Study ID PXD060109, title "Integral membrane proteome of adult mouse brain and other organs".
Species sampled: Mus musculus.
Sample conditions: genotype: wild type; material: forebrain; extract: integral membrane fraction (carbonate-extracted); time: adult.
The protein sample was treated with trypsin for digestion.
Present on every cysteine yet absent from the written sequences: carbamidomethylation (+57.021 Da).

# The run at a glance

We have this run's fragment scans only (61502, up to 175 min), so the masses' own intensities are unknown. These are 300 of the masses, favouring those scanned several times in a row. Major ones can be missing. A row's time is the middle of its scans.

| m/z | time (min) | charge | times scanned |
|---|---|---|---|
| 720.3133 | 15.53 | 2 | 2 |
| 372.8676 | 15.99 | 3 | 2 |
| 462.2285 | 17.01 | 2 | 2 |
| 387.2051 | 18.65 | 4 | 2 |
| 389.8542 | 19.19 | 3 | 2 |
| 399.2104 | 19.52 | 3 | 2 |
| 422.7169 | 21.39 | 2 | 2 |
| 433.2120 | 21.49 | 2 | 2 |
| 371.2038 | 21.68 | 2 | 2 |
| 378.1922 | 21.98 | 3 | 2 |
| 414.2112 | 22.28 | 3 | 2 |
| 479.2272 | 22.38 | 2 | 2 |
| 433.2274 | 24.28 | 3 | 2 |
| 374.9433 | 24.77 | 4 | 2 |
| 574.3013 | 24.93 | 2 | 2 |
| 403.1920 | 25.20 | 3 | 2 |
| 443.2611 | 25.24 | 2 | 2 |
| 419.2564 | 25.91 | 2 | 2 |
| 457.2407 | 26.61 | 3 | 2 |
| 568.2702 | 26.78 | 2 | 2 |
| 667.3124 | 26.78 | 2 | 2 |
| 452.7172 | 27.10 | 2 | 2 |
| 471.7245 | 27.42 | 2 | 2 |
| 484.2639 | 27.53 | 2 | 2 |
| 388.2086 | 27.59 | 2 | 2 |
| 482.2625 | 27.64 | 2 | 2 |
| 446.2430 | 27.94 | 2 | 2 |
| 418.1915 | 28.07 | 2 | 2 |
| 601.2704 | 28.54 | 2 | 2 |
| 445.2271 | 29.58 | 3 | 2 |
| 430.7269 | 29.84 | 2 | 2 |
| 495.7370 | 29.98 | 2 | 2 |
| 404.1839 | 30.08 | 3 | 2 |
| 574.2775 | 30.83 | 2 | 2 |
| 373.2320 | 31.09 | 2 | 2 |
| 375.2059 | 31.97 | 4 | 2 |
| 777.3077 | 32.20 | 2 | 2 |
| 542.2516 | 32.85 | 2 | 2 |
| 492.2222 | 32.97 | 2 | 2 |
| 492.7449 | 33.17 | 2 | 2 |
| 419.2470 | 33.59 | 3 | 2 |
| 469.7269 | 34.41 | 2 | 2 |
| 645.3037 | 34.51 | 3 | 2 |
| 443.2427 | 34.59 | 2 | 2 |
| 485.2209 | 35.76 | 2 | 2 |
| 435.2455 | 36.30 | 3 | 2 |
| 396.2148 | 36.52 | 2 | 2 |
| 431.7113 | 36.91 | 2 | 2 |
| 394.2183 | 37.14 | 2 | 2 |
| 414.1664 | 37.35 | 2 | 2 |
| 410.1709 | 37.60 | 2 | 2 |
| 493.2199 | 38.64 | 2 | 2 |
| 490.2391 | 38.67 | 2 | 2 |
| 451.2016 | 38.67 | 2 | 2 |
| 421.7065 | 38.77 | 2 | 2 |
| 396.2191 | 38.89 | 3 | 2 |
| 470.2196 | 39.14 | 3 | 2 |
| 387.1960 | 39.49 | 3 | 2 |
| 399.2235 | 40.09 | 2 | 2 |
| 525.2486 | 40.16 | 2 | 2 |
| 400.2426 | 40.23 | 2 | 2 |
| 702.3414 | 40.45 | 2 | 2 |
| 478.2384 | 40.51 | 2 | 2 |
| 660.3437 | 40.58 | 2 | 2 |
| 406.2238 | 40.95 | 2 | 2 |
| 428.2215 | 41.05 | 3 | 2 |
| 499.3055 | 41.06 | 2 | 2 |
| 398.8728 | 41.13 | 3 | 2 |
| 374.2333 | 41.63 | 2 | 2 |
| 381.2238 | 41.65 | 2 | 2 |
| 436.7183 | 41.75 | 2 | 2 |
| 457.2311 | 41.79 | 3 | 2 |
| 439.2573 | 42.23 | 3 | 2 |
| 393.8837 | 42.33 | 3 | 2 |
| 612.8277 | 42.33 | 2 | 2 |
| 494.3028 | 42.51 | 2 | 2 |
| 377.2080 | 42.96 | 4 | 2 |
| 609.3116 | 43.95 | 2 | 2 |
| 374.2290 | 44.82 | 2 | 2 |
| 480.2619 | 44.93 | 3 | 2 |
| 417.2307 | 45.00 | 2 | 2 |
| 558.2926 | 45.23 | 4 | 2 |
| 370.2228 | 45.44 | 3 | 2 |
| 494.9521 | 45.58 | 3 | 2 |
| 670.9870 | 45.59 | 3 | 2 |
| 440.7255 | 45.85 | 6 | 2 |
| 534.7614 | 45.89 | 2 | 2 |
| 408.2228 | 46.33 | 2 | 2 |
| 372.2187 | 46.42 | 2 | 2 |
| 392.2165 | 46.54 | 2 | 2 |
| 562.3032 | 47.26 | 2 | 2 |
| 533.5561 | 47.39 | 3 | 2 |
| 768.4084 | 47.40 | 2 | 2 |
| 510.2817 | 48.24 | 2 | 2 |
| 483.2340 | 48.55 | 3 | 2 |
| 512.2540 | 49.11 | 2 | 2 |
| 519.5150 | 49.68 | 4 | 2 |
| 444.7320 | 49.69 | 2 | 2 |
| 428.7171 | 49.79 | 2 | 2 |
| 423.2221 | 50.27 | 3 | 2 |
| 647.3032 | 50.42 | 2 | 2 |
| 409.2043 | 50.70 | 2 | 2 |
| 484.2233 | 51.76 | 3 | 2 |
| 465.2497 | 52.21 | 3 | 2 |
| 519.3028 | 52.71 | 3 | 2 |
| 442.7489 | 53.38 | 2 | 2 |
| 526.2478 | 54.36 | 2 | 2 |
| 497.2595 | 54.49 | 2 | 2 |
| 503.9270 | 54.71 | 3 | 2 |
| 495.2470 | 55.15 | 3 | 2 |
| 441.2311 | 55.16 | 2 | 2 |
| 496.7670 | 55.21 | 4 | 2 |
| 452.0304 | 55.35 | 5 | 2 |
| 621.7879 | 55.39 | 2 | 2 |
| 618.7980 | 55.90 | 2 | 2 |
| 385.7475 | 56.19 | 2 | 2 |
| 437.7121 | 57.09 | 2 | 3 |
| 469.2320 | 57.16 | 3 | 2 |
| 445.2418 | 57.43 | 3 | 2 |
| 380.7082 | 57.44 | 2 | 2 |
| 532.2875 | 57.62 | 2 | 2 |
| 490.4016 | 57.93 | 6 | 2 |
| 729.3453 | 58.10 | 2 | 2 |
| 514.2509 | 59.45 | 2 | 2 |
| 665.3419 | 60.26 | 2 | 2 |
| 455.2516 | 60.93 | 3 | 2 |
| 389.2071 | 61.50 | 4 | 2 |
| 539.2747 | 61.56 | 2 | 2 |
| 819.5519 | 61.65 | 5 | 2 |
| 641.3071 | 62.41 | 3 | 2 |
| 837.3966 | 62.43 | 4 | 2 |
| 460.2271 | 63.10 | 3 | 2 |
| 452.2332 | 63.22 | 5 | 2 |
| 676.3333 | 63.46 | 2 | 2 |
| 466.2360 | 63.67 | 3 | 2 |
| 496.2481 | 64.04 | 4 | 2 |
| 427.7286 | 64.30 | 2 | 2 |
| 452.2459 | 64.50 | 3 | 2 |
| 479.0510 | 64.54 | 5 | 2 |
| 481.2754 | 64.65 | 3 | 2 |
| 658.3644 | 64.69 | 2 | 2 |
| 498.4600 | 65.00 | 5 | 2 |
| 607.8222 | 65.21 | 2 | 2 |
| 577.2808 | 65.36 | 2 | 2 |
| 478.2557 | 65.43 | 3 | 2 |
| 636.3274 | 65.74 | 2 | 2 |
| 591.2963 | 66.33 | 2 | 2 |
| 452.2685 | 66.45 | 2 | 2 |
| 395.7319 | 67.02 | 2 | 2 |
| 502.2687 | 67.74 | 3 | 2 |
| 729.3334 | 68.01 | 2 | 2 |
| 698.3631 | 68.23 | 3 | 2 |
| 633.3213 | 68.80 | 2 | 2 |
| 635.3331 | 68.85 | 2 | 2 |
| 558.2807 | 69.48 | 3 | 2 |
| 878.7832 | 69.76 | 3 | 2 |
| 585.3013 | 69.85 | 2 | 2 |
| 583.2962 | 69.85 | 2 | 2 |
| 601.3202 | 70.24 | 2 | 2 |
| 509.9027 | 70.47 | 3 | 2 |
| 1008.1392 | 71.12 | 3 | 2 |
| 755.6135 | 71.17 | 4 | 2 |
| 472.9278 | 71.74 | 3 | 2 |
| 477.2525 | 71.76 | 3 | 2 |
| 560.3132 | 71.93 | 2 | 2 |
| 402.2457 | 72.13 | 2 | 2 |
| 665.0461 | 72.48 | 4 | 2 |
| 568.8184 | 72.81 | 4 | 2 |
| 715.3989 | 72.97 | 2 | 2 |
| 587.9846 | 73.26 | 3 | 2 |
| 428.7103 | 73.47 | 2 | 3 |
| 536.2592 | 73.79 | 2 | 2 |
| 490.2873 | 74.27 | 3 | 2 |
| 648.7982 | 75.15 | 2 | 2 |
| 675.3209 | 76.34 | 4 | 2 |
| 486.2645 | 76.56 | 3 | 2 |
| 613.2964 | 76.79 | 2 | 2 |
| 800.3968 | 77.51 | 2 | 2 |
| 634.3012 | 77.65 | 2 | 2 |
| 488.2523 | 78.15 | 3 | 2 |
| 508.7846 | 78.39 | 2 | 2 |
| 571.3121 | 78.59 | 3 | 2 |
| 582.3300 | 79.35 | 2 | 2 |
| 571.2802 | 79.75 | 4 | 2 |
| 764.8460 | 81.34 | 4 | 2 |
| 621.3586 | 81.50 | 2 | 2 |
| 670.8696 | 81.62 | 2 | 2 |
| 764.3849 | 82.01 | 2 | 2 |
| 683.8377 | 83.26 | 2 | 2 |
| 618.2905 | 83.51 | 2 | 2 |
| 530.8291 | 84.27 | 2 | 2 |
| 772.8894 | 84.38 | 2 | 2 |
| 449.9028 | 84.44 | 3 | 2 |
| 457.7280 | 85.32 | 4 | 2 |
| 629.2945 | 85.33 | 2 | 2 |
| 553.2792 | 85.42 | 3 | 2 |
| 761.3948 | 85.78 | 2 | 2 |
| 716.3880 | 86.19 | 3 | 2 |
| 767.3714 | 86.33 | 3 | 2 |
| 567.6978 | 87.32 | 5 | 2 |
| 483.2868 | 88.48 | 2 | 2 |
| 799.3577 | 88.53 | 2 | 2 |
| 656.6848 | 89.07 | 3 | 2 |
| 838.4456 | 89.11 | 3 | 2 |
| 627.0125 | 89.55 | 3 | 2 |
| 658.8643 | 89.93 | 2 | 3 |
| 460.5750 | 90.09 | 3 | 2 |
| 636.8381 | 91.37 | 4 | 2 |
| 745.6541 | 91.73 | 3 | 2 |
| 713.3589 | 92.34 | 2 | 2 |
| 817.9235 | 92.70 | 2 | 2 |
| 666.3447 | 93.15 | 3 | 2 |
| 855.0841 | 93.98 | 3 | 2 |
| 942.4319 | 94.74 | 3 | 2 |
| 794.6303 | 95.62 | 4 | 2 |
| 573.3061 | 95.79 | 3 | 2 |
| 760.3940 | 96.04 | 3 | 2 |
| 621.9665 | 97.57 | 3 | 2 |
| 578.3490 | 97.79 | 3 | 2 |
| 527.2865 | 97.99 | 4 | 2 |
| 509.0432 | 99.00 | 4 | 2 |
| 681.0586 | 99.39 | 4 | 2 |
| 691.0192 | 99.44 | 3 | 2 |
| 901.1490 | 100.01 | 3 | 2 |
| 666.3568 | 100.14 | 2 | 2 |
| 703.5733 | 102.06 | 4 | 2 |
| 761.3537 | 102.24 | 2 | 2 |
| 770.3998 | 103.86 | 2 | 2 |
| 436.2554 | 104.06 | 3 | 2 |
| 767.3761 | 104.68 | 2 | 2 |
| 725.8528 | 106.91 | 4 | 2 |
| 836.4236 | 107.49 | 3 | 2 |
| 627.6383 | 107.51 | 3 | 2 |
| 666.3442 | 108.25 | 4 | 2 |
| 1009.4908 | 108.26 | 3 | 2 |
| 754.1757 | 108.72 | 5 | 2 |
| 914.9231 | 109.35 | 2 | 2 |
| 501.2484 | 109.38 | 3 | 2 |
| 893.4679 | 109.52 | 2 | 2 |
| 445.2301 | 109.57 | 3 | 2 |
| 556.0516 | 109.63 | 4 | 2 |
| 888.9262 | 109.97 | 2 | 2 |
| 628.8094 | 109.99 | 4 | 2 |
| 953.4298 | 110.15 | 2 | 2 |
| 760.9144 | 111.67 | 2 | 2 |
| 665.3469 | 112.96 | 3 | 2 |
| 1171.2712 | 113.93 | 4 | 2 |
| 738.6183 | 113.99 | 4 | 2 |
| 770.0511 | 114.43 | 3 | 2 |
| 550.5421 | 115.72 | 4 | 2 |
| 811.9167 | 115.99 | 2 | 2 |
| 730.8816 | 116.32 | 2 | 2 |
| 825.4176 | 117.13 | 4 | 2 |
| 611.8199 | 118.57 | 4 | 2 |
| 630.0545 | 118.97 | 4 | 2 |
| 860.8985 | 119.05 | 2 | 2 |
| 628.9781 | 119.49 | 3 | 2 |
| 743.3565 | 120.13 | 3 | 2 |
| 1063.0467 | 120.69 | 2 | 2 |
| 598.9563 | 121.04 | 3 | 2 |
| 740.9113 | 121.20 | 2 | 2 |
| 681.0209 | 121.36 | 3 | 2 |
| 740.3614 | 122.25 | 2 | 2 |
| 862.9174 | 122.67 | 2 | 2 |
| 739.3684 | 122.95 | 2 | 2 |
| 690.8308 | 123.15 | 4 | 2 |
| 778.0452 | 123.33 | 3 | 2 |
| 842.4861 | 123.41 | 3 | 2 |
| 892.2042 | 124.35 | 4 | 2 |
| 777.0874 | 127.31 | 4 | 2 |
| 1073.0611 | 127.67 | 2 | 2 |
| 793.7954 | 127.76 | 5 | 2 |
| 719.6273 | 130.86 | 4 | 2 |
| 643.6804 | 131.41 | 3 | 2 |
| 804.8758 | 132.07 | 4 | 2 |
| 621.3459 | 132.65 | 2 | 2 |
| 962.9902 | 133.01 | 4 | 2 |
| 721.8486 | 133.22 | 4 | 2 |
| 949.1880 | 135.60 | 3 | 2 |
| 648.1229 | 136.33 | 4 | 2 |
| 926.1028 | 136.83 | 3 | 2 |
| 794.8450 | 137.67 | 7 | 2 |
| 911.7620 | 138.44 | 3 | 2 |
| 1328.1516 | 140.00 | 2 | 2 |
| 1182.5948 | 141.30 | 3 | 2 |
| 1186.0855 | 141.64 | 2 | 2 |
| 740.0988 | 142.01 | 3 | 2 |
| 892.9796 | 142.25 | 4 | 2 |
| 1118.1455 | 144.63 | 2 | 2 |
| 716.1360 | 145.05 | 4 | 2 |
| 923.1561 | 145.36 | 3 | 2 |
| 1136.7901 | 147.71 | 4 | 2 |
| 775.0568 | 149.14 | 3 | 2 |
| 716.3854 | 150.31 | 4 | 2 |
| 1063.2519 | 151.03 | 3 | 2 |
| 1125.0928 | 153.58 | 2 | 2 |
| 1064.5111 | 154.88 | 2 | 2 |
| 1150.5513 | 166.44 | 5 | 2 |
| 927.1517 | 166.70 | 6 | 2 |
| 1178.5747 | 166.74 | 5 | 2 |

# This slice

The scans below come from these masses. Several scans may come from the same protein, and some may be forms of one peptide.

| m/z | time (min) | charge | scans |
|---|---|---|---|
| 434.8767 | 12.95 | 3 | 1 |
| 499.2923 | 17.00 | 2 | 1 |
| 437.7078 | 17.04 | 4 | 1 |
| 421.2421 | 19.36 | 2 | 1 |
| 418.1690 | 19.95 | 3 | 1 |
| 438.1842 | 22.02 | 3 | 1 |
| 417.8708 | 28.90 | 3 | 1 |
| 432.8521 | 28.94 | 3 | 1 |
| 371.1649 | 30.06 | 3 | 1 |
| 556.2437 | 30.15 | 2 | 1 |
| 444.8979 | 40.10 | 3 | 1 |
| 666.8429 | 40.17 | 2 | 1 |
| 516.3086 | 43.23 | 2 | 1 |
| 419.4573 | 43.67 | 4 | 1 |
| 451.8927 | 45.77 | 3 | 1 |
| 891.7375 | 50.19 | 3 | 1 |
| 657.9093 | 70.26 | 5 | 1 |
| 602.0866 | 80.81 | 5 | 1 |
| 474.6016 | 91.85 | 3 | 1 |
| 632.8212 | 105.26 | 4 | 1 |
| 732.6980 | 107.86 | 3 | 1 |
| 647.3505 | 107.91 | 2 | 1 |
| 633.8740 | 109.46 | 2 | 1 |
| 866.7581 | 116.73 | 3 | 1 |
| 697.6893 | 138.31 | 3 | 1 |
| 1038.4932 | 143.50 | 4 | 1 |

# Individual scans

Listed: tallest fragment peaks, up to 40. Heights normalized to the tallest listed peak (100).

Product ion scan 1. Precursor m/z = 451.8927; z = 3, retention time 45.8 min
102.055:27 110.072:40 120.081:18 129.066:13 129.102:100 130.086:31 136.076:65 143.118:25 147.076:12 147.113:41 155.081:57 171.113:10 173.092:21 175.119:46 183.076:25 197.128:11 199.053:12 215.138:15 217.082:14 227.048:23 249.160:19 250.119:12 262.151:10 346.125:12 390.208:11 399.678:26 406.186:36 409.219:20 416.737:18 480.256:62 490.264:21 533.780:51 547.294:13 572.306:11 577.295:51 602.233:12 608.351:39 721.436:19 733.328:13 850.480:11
Rank 1: EASSEELKAAYR
Confidence: 0.99
From: DnaJ homolog subfamily C member 11 (Dnajc11, Q5U458)
Labelled peaks: {"a1": 102.055, "imm(Y)": 136.076, "a2": 173.092, "y1": 175.119, "b2-18": 183.076, "int(SE)": 217.082, "int(SEE)": 346.125, "y3": 409.219, "y7-18(2+)": 416.737, "y4": 480.256, "y8(2+)": 490.264, "y9(2+)": 533.780, "y10(2+)": 577.295, "y5": 608.351, "y6": 721.436, "y7": 850.480}

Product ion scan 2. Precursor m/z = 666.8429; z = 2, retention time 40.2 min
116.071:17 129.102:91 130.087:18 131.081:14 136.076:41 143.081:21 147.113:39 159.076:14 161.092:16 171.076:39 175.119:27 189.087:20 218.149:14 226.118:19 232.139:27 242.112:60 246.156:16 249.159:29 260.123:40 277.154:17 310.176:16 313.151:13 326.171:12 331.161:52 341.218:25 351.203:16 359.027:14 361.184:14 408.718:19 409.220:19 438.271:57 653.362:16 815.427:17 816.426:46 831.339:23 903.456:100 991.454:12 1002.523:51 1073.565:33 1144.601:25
Rank 1: STAAVSYTNYKK
Confidence: 0.99
From: Disks large-associated protein 2 (Dlgap2, Q8BJ42)
Labelled peaks: {"y1-18": 129.102, "y1-17": 130.087, "imm(Y)": 136.076, "int(AA)": 143.081, "y1": 147.113, "a2": 161.092, "b2-18": 171.076, "b2": 189.087, "b3-18": 242.112, "b3": 260.123, "b4-18": 313.151, "b4": 331.161, "y6(2+)": 408.718, "y6(2+) iso1": 409.220, "y3": 438.271, "y5": 653.362, "y6": 816.426, "y7": 903.456, "y8": 1002.523, "y9": 1073.565, "y10": 1144.601}

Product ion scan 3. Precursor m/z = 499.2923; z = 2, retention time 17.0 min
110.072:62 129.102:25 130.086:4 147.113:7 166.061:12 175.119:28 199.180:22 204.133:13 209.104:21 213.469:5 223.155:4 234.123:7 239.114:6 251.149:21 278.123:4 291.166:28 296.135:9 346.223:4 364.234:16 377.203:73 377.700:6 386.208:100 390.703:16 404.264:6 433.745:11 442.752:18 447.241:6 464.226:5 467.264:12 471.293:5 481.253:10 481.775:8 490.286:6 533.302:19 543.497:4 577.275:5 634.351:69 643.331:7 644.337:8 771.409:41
Rank 1: LLHTETKR
Confidence: 0.99
From: Disks large-associated protein 2 (Dlgap2, Q8BJ42)
Labelled peaks: {"imm(H)": 110.072, "y1": 175.119, "a2": 199.180, "int(LH-28)": 223.155, "int(HT)": 239.114, "int(LH)": 251.149, "b3-18": 346.223, "b3": 364.234, "y6-18(2+)": 377.203, "y6-17(2+)": 377.700, "y6(2+)": 386.208, "y3": 404.264, "y7-18(2+)": 433.745, "y7(2+)": 442.752, "precursor-18(2+)": 490.286, "y4": 533.302, "y5": 634.351, "y6": 771.409}

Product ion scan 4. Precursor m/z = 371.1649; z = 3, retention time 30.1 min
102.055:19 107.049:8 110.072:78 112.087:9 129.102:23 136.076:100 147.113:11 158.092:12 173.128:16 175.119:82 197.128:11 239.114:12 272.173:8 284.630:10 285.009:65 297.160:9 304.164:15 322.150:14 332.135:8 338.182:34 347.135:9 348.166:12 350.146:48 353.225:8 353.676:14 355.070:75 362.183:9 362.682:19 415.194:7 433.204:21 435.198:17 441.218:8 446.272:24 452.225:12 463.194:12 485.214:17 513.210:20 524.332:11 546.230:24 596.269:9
Rank 1: ETHYENYR
Confidence: 0.90
From: Septin-4 (Septin4, P28661)
Labelled peaks: {"a1": 102.055, "imm(H)": 110.072, "imm(R-17)": 112.087, "imm(Y)": 136.076, "y1-17": 158.092, "y1": 175.119, "int(TH)": 239.114, "y2": 338.182, "b3-18": 350.146, "y3-17": 435.198, "y3": 452.225, "b4-18": 513.210}

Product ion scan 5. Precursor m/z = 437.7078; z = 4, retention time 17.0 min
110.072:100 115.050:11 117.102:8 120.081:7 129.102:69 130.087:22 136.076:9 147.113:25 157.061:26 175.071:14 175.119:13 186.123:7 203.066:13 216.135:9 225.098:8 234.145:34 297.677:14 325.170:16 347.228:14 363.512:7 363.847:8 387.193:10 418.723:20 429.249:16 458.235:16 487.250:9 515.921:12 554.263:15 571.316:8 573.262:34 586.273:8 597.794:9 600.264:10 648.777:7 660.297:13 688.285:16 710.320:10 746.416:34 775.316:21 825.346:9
Rank 1: SDSRVDDHHQSHLSK
Confidence: 0.99
From: Disks large-associated protein 2 (Dlgap2, Q8BJ42)
Labelled peaks: {"imm(H)": 110.072, "y1-18": 129.102, "y1-17": 130.087, "y1": 147.113, "a2": 175.071, "b2": 203.066, "y2-18": 216.135, "int(SH)": 225.098, "y2": 234.145, "y8(3+)": 325.170, "y3": 347.228, "y9(3+)": 363.512, "y9(3+) iso1": 363.847, "y13(4+)": 387.193, "y7(2+)": 418.723, "int(DSRV)": 458.235, "y8(2+)": 487.250, "y13(3+)": 515.921, "y14(3+)": 554.263, "y5": 571.316, "b6": 660.297, "b7": 775.316}

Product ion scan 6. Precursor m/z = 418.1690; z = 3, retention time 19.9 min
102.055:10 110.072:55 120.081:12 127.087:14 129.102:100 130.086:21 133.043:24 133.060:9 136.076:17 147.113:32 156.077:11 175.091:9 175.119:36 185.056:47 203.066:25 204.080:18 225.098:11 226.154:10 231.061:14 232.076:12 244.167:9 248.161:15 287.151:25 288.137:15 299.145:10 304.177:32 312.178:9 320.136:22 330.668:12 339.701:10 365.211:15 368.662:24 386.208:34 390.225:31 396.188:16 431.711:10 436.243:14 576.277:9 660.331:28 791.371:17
Rank 1: DDCAMSHTSTK
Confidence: 0.99
From: Disks large-associated protein 2 (Dlgap2, Q8BJ42)
Labelled peaks: {"imm(H)": 110.072, "y1-18": 129.102, "y1-17": 130.086, "imm(C(cam))": 133.043, "y1": 147.113, "a2": 203.066, "b2": 231.061, "y2": 248.161, "y5(2+)": 287.151, "y6(2+)": 330.668, "y7(2+)": 396.188, "y8(2+)": 431.711, "y4": 436.243, "y6": 660.331, "y7": 791.371}

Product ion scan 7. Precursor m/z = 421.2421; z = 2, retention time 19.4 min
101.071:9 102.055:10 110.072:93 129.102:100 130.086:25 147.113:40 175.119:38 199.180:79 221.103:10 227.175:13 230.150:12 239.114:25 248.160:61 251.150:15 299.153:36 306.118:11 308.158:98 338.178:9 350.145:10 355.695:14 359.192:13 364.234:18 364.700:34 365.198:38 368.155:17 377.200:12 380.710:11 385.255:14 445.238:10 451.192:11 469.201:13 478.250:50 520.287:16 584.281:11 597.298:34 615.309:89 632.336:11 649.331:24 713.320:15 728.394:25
Against scan 3, the neutral mass is about 156.10 Da lighter. Recurring here: that scan's b3. Shifted by that mass, divided by the ion's charge: scan 3's y3 to 248.160 (y2 here), y4 to 377.200 (y3 here), y5 to 478.250 (y4 here), y6 to 615.309 (y5 here), y6(2+) to 308.158 (y5(2+) here).
Rank 1: LLHTETK
Confidence: 0.99
From: Disks large-associated protein 2 (Dlgap2, Q8BJ42)
Labelled peaks: {"imm(E)": 102.055, "imm(H)": 110.072, "y1-18": 129.102, "y1-17": 130.086, "y1": 147.113, "a2": 199.180, "int(HT-18)": 221.103, "b2": 227.175, "y2-18": 230.150, "int(HT)": 239.114, "y2": 248.160, "int(LH)": 251.150, "y5-18(2+)": 299.153, "y5(2+)": 308.158, "int(HTE-18)": 350.145, "y6-18(2+)": 355.695, "y3-18": 359.192, "b3": 364.234, "y6(2+)": 364.700, "int(HTE)": 368.155, "y3": 377.200, "int(HTET)": 469.201, "y4": 478.250, "y5-18": 597.298, "y5": 615.309, "y6": 728.394}

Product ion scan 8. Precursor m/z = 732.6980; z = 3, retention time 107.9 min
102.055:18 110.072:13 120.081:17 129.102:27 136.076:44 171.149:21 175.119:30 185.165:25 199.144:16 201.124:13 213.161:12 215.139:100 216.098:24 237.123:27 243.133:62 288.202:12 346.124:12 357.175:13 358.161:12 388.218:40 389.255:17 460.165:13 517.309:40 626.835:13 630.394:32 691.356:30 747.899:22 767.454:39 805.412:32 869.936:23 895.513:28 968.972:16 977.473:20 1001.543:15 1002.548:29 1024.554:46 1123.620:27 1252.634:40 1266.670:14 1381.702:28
Rank 1: LENTEDIEEVEQHIQTIR
Confidence: 0.99
From: Lysosomal cobalamin transport escort protein LMBD1 (Lmbrd1, Q8K0B2)
Labelled peaks: {"imm(E)": 102.055, "imm(H)": 110.072, "y1": 175.119, "a2": 215.139, "int(NT)": 216.098, "b2": 243.133, "y2": 288.202, "int(TED)": 346.124, "b3": 357.175, "int(EDI)": 358.161, "y3": 389.255, "int(NTED)": 460.165, "y4": 517.309, "y10(2+)": 626.835, "y5": 630.394, "y11(2+)": 691.356, "y12(2+)": 747.899, "y6": 767.454, "y13(2+)": 805.412, "y14(2+)": 869.936, "y7": 895.513, "y16-17(2+)": 968.972, "y16(2+)": 977.473, "y8": 1024.554, "y9": 1123.620, "y11": 1381.702}

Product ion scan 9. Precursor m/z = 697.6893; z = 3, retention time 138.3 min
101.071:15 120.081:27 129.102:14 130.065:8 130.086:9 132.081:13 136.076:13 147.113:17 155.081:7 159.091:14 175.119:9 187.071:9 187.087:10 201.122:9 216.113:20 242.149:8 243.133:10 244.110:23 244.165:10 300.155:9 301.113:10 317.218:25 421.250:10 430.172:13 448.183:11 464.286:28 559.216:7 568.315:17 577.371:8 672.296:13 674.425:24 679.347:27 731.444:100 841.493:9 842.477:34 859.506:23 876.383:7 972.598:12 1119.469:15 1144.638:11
Rank 1: GWGELEFGAGDLQGPLFGLK
Confidence: 0.99
From: DnaJ homolog subfamily C member 11 (Dnajc11, Q5U458)
Labelled peaks: {"imm(Q)": 101.071, "imm(F)": 120.081, "y1-18": 129.102, "y1-17": 130.086, "y1": 147.113, "int(GP)": 155.081, "imm(W)": 159.091, "int(GE)": 187.071, "a2": 216.113, "int(LQ)": 242.149, "int(EL)": 243.133, "b2": 244.110, "int(GEL)": 300.155, "int(GAGD)": 301.113, "y3": 317.218, "b4": 430.172, "y4": 464.286, "y5": 577.371, "b6": 672.296, "y6": 674.425, "y7": 731.444, "y8-17": 842.477, "y8": 859.506, "b8": 876.383, "y9": 972.598, "b11": 1119.469, "y11": 1144.638}

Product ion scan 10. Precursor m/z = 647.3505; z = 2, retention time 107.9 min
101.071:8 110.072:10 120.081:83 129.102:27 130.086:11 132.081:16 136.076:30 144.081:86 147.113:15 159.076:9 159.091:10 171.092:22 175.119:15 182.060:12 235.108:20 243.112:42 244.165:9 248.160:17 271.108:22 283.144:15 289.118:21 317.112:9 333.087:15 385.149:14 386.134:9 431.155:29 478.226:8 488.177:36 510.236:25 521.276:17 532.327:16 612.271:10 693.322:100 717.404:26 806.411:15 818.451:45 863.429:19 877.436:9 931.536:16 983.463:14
Rank 1: GGFTLTGQPIFR
Confidence: 0.90
From: Sodium/calcium exchanger 1 (Slc8a1, Q68FL0)
Labelled peaks: {"imm(Q)": 101.071, "imm(F)": 120.081, "y1": 175.119, "y4": 532.327, "y6": 717.404, "y7": 818.451, "y8": 931.536}

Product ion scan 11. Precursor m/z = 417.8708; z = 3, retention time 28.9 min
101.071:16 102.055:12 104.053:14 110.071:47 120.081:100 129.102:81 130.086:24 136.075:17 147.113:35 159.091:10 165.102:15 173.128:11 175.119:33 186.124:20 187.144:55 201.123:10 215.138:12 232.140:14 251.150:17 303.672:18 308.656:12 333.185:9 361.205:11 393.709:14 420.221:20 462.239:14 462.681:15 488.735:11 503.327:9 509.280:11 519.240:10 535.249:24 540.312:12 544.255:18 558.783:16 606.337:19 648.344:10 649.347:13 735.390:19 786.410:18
Rank 1: FQDDDQTRVK
Confidence: 0.90
From: DnaJ homolog subfamily C member 11 (Dnajc11, Q5U458)
Labelled peaks: {"imm(Q)": 101.071, "imm(F)": 120.081, "y1-18": 129.102, "y1-17": 130.086, "y1": 147.113, "y8(2+)": 488.735, "y4": 503.327, "y9-17(2+)": 544.255}

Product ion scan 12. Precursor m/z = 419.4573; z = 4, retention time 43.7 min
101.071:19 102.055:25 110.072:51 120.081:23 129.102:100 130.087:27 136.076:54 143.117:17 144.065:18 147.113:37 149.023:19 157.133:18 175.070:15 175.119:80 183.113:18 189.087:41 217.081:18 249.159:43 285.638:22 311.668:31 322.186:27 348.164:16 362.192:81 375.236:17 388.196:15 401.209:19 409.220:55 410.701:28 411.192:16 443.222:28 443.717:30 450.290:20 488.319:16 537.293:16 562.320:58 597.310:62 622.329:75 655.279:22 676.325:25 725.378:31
Rank 1: EYHSVGVQVEDEKR
Confidence: 0.60
From: Disks large-associated protein 2 (Dlgap2, Q8BJ42), if the peptide is right
Labelled peaks: {"imm(Q)": 101.071, "a1": 102.055, "imm(H)": 110.072, "imm(Y)": 136.076, "y1": 175.119, "y6(2+)": 388.196, "y7-18(2+)": 443.222, "y7-17(2+)": 443.717, "b6-18": 655.279, "y5": 676.325}

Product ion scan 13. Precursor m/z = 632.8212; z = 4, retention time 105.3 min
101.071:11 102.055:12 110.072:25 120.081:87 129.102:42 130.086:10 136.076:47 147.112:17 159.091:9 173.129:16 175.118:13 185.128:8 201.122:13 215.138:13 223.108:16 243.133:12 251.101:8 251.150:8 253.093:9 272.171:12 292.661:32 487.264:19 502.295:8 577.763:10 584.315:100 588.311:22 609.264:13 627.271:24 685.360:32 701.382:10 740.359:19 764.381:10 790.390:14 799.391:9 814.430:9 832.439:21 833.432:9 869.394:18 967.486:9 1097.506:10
Rank 1: HDSSSILELDGKEVSVFTPSQPR
Confidence: 0.99
From: Membrane-associated phosphatidylinositol transfer protein 2 (Pitpnm2, Q6ZPQ6)
Labelled peaks: {"imm(Q)": 101.071, "imm(E)": 102.055, "imm(H)": 110.072, "imm(F)": 120.081, "int(SI-28)": 173.129, "y1": 175.118, "int(SI)": 201.122, "int(LE-28)": 215.138, "int(LE)": 243.133, "b2": 253.093, "y2": 272.171, "y5(2+)": 292.661, "y4": 487.264, "b11(2+)": 577.763, "y5": 584.315, "b6-18": 609.264, "b6": 627.271, "y6": 685.360, "y19(3+)": 701.382, "b7": 740.359, "b15-18(2+)": 790.390, "b15(2+)": 799.391, "y7-18": 814.430, "y7": 832.439, "b8": 869.394, "b10": 1097.506}

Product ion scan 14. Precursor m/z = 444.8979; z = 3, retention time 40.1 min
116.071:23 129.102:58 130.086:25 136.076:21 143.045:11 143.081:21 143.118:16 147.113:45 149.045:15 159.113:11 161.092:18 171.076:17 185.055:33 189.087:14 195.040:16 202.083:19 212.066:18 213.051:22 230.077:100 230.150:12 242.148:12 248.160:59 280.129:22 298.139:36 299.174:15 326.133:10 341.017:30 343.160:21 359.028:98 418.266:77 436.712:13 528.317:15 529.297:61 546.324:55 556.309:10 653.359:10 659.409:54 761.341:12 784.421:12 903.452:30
Same neutral mass as scan 2, at another charge and at about the same time. The peaks in common include scan 2's b2, y1, y5 and y7.
Rank 1: STAAVSYTNYKK
Confidence: 0.90
From: Disks large-associated protein 2 (Dlgap2, Q8BJ42)
Labelled peaks: {"y1-18": 129.102, "y1-17": 130.086, "imm(Y)": 136.076, "y1": 147.113, "a2": 161.092, "b2-18": 171.076, "b2": 189.087, "y5": 653.359, "y7": 903.452}

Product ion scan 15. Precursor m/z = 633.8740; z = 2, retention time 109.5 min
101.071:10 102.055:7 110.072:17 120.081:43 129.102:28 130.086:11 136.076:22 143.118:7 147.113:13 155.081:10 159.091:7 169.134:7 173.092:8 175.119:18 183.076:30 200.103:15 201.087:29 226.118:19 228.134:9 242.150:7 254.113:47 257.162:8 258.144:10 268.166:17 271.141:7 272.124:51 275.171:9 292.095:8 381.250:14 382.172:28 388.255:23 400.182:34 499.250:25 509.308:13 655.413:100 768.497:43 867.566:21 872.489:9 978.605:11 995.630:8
Rank 1: (+42.01)-GTAQVLPGILQK
Confidence: 0.99
From: Disks large-associated protein 2 (Dlgap2, Q8BJ42)
Labelled peaks: {"imm(Q)": 101.071, "y1-18": 129.102, "y1-17": 130.086, "y1": 147.113, "int(PG)": 155.081, "a2": 173.092, "b2-18": 183.076, "int(AQ)": 200.103, "b2": 201.087, "int(QV)": 228.134, "int(LQ)": 242.150, "b3-18": 254.113, "y2-18": 257.162, "y2-17": 258.144, "int(LPG)": 268.166, "b3": 272.124, "y2": 275.171, "int(LPGI)": 381.250, "b4-18": 382.172, "y3": 388.255, "b4": 400.182, "b5": 499.250, "int(PGILQ)": 509.308, "y6": 655.413, "y7": 768.497, "y8": 867.566, "y9-17": 978.605, "y9": 995.630}

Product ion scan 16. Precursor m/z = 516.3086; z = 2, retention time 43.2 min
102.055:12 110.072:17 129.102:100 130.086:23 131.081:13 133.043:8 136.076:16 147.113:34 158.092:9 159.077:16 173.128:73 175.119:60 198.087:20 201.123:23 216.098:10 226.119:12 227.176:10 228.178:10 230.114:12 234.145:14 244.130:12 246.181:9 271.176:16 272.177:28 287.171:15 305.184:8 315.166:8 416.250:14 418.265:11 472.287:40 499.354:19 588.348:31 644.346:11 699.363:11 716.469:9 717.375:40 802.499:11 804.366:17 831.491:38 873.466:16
Rank 1: SIDKAVLASK
Confidence: 0.99
From: Disks large-associated protein 2 (Dlgap2, Q8BJ42)
Labelled peaks: {"y1-18": 129.102, "y1-17": 130.086, "y1": 147.113, "a2": 173.128, "b2": 201.123, "y2": 234.145, "y3-18": 287.171, "y3": 305.184, "y8(2+)": 416.250, "y4": 418.265, "y7": 716.469, "y8": 831.491}
Another precursor seems to contribute: ASGVEGADVVK, 2+, precursor 516.27. Ions: b2 159.077, b3 216.098, y2 246.181, b4 315.166, y7 717.375, y9 873.466

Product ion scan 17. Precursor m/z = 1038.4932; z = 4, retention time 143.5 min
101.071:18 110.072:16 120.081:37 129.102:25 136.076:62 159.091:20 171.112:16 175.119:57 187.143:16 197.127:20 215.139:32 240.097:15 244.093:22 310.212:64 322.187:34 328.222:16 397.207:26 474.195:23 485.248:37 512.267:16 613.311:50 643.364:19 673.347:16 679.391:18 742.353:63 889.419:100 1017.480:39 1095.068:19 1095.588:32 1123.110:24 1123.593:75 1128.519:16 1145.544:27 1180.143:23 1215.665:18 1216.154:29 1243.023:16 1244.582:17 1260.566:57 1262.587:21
Rank 1: LTIVDTPGFGDAVNNTECWKPVAEYIDQQFEQYFR
Confidence: 0.90
From: Septin-4 (Septin4, P28661)
Labelled peaks: {"imm(Q)": 101.071, "imm(F)": 120.081, "imm(Y)": 136.076, "imm(W)": 159.091, "int(AV)": 171.112, "y1": 175.119, "a2": 187.143, "b2-18": 197.127, "b2": 215.139, "int(DQ)": 244.093, "b3-18": 310.212, "y2": 322.187, "b3": 328.222, "int(PVAE)": 397.207, "int(PGFGD)": 474.195, "y3": 485.248, "y4": 613.311, "b6": 643.364, "y5": 742.353, "y6": 889.419, "y7": 1017.480, "y8-17": 1128.519, "y8": 1145.544, "y9": 1260.566}

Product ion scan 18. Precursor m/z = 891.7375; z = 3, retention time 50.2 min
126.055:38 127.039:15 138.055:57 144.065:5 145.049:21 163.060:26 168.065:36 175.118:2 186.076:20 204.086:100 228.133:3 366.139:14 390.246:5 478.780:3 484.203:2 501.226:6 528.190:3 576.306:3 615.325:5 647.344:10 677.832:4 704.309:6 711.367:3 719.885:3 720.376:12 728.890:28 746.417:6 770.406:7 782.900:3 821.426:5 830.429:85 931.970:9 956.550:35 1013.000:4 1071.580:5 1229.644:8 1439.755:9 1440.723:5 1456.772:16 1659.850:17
Rank 1: LN(+1216.42)GTDPIVAADSKR
Confidence: 0.90
From: Prolow-density lipoprotein receptor-related protein 1 (Lrp1, Q91ZX7)
Labelled peaks: {"ox HexNAc fragment": 138.055, "ox HexNAc fragment": 144.065, "ox HexNAc-2H2O": 168.065, "y1": 175.118, "ox HexNAc-H2O": 186.076, "ox HexNAc": 204.086, "b2": 228.133, "ox HexHexNAc": 366.139, "y3": 390.246, "y9(2+)": 478.780, "b5-17": 484.203, "b5": 501.226, "ox Hex2HexNAc": 528.190, "y5": 576.306, "y12(2+)": 615.325, "y6": 647.344, "b7": 711.367, "Y0(2+)": 728.890, "y7": 746.417, "Y1(2+)": 830.429, "Y2(2+)": 931.970, "y9": 956.550, "Y3(2+)": 1013.000, "y10": 1071.580, "y12": 1229.644, "Y0": 1456.772, "Y1": 1659.850}

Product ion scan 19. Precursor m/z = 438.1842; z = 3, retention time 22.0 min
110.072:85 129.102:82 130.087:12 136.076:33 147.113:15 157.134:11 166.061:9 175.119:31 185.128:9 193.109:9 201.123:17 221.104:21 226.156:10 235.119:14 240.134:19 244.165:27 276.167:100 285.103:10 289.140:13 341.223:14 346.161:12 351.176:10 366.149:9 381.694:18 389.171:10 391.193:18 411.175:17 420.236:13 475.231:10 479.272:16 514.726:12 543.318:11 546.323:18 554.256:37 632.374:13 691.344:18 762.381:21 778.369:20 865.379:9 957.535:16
Rank 1: M(+15.99)HYSSHYDTR
Confidence: 0.99
From: Disks large-associated protein 2 (Dlgap2, Q8BJ42)
Labelled peaks: {"imm(H)": 110.072, "imm(Y)": 136.076, "y1": 175.119, "b2-64": 221.104, "y2": 276.167, "b2": 285.103, "y5(2+)": 346.161, "y9(3+)": 389.171, "y3": 391.193, "y8(2+)": 514.726, "y4": 554.256, "y7": 865.379}

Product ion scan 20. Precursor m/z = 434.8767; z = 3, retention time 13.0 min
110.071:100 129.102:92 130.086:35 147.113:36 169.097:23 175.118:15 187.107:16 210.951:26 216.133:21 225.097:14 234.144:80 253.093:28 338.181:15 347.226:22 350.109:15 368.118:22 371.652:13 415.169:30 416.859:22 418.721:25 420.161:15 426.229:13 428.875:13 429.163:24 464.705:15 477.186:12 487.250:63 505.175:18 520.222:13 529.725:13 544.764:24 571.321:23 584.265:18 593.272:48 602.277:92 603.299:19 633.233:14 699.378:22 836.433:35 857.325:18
Relative to scan 5, the neutral mass is about 445.19 Da lighter. The peaks in common include that scan's y1, y2, y3, y5, y7(2+) and y8(2+).
Rank 1: VDDHHQSHLSK
Confidence: 0.99
From: Disks large-associated protein 2 (Dlgap2, Q8BJ42)
Labelled peaks: {"imm(H)": 110.071, "y1-18": 129.102, "y1-17": 130.086, "y1": 147.113, "a2": 187.107, "y2-18": 216.133, "int(SH)": 225.097, "y2": 234.144, "int(DH)": 253.093, "int(SHL)": 338.181, "y3": 347.226, "int(DDH)": 368.118, "y7(2+)": 418.721, "precursor-18(3+)": 428.875, "y8(2+)": 487.250, "int(DDHH)": 505.175, "y9(2+)": 544.764, "y5": 571.321, "y10-18(2+)": 593.272, "y10(2+)": 602.277, "y6": 699.378, "y7": 836.433}

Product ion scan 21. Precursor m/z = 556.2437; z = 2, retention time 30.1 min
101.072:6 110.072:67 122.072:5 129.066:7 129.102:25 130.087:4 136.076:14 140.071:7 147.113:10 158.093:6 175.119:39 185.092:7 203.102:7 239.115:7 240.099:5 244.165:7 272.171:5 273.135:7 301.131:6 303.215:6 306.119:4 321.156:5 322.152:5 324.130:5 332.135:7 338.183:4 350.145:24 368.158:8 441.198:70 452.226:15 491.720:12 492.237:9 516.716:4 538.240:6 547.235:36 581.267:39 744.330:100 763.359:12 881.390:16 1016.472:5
The same neutral mass as scan 4, in a different charge state and at about the same time. Shared peaks include that scan's y1, y2 and y3.
Rank 1: ETHYENYR
Confidence: 0.99
From: Septin-4 (Septin4, P28661)
Labelled peaks: {"imm(H)": 110.072, "imm(Y)": 136.076, "y1-17": 158.093, "y1": 175.119, "a2": 203.102, "int(TH)": 239.115, "int(HY-28)": 273.135, "int(HY)": 301.131, "y2-17": 321.156, "y2": 338.183, "b3-18": 350.145, "b3": 368.158, "y6(2+)": 441.198, "y3": 452.226, "y7(2+)": 491.720, "precursor-18(2+)": 547.235, "y4": 581.267, "y5": 744.330, "y6": 881.390}

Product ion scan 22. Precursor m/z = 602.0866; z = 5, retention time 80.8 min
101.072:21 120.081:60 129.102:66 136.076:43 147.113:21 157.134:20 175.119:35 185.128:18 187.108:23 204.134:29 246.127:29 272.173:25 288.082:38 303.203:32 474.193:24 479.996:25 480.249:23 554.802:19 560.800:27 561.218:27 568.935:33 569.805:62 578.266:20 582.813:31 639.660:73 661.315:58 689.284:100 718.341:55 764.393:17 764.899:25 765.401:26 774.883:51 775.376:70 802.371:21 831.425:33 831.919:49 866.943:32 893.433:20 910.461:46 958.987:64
Rank 1: unidentified

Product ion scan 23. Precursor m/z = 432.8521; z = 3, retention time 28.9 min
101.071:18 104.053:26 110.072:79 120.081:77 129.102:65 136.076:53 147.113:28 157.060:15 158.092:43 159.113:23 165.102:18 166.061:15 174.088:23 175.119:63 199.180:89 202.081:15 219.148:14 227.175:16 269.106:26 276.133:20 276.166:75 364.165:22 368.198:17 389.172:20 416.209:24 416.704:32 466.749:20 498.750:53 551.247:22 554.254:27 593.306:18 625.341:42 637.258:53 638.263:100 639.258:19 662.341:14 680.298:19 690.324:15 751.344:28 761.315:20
Against scan 19, this peptide measures about 16.00 Da lighter. The peaks in common include scan 19's y1, y2, y4 and y9(3+). Shifted by that mass: that scan's b2 to 269.106.
Rank 1: MHYSSHYDTR
Confidence: 0.90
From: Disks large-associated protein 2 (Dlgap2, Q8BJ42)
Labelled peaks: {"imm(M)": 104.053, "imm(H)": 110.072, "imm(Y)": 136.076, "y1-17": 158.092, "y1": 175.119, "b2": 269.106, "y2": 276.166, "y9(3+)": 389.172, "y4": 554.254, "y6-17": 761.315}

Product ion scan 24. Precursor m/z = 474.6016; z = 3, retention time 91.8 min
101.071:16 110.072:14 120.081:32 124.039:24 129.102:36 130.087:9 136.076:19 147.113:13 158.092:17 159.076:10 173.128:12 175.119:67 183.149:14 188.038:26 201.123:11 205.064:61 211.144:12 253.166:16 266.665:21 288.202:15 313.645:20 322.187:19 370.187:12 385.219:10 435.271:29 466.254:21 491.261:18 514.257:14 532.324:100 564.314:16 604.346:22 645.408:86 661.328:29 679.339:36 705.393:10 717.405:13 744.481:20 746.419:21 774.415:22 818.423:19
Against scan 10, this peptide measures about 128.10 Da heavier. Recurring here: that scan's y1, y4 and y6.
Rank 1: KGGFTLTGQPIFR
Confidence: 0.99
From: Sodium/calcium exchanger 1 (Slc8a1, Q68FL0)
Labelled peaks: {"imm(Q)": 101.071, "imm(F)": 120.081, "y1-17": 158.092, "y1": 175.119, "y4(2+)": 266.665, "y2": 322.187, "y3": 435.271, "b5": 491.261, "y4": 532.324, "b6": 604.346, "b7": 705.393, "y6": 717.405}

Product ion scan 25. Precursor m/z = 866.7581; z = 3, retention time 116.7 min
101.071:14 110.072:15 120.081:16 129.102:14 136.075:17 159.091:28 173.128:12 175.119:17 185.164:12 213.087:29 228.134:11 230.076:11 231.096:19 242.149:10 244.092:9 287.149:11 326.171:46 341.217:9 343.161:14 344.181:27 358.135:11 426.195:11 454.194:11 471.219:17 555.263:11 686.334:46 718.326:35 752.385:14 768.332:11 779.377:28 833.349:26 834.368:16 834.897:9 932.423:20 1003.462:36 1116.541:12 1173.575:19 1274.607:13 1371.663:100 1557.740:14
Rank 1: ETLVQDNIQWPTGLAVDYHNER
Confidence: 0.99
From: Prolow-density lipoprotein receptor-related protein 1 (Lrp1, Q91ZX7)
Labelled peaks: {"imm(Q)": 101.071, "imm(H)": 110.072, "imm(Y)": 136.075, "imm(W)": 159.091, "y1": 175.119, "b2-18": 213.087, "int(VQ)": 228.134, "int(DN)": 230.076, "b2": 231.096, "int(IQ)": 242.149, "int(QD)": 244.092, "b3-18": 326.171, "int(LVQ)": 341.217, "int(VQD)": 343.161, "b3": 344.181, "int(QDN)": 358.135, "int(QDNI)": 471.219, "y4": 555.263, "b6": 686.334, "y5": 718.326, "y13(2+)": 779.377, "y6": 833.349, "y14-17(2+)": 834.897, "y7": 932.423, "y8": 1003.462, "y9": 1116.541, "y10": 1173.575, "y11": 1274.607, "y12": 1371.663, "y13": 1557.740}

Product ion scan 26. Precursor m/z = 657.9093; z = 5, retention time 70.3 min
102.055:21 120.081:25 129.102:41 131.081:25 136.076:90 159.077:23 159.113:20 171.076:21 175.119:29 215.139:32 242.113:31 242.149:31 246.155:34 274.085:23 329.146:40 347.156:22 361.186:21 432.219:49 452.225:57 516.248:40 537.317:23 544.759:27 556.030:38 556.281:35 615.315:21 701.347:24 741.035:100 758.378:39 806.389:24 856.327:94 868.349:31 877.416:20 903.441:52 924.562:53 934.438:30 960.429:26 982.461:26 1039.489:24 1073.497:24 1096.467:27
Rank 1: NETHGQGSGVEILENRPYTDGPGGSGQYTHK
Confidence: 0.60
From: Membrane-associated phosphatidylinositol transfer protein 2 (Pitpnm2, Q6ZPQ6), if the peptide is right
Labelled peaks: {"imm(E)": 102.055, "y1-18": 129.102, "imm(Y)": 136.076, "y10(2+)": 516.248, "y11(2+)": 544.759, "b9": 868.349, "y8": 877.416, "y9": 934.438, "b11": 1096.467}

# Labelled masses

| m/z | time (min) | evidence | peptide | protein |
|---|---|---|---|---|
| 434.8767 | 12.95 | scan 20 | VDDHHQSHLSK | Dlgap2 |
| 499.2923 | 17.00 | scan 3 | LLHTETKR | Dlgap2 |
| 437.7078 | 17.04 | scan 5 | SDSRVDDHHQSHLSK | Dlgap2 |
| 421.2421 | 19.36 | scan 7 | LLHTETK | Dlgap2 |
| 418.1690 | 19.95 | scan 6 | DDCAMSHTSTK | Dlgap2 |
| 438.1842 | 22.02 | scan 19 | M(+15.99)HYSSHYDTR | Dlgap2 |
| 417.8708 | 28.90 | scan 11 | FQDDDQTRVK | Dnajc11 |
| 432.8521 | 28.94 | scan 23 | MHYSSHYDTR | Dlgap2 |
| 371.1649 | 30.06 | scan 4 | ETHYENYR | Septin4 |
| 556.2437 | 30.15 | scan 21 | ETHYENYR | Septin4 |
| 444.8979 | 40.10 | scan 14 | STAAVSYTNYKK | Dlgap2 |
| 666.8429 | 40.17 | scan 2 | STAAVSYTNYKK | Dlgap2 |
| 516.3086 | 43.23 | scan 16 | SIDKAVLASK | Dlgap2 |
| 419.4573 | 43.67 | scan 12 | EYHSVGVQVEDEKR (uncertain) | Dlgap2, if the peptide is right |
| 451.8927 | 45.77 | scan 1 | EASSEELKAAYR | Dnajc11 |
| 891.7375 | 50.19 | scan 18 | LN(+1216.42)GTDPIVAADSKR | Lrp1 |
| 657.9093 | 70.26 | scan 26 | NETHGQGSGVEILENRPYTDGPGGSGQYTHK (uncertain) | Pitpnm2, if the peptide is right |
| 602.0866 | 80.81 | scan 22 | unknown | - |
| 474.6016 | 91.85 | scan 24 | KGGFTLTGQPIFR | Slc8a1 |
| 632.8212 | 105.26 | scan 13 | HDSSSILELDGKEVSVFTPSQPR | Pitpnm2 |
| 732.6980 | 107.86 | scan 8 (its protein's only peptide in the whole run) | LENTEDIEEVEQHIQTIR | Lmbrd1 (rests on one peptide) |
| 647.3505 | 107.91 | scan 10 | GGFTLTGQPIFR | Slc8a1 |
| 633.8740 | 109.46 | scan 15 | (+42.01)-GTAQVLPGILQK | Dlgap2 |
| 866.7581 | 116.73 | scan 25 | ETLVQDNIQWPTGLAVDYHNER | Lrp1 |
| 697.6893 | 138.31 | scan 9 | GWGELEFGAGDLQGPLFGLK | Dnajc11 |
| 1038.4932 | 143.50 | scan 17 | LTIVDTPGFGDAVNNTECWKPVAEYIDQQFEQYFR | Septin4 |

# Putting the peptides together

- Scans 1, 9 and 11: 3 peptides of DnaJ homolog subfamily C member 11 (Dnajc11, Q5U458). These scans cover residues 24-35, 207-226 and 314-323 of its 559 residues.
- Scans 2, 3, 5, 6, 7, 14, 15, 16, 19, 20 and 23: 9 peptides of Disks large-associated protein 2 (Dlgap2, Q8BJ42). These scans cover residues 2-13, 167-187, 262-276, 604-615, 700-709 and 878-885 of its 1059 residues. Scan 12 may belong here too.
- Scans 4, 17 and 21: 2 peptides of Septin-4 (Septin4, P28661). These scans cover residues 204-238 and 401-408 of its 478 residues.
- Scans 10 and 24: 2 peptides of Sodium/calcium exchanger 1 (Slc8a1, Q68FL0). These scans cover residues 635-647 of its 958 residues.
- Scans 18 and 25: 2 peptides of Prolow-density lipoprotein receptor-related protein 1 (Lrp1, Q91ZX7). These scans cover residues 4038-4059 and 4075-4088 of its 4545 residues.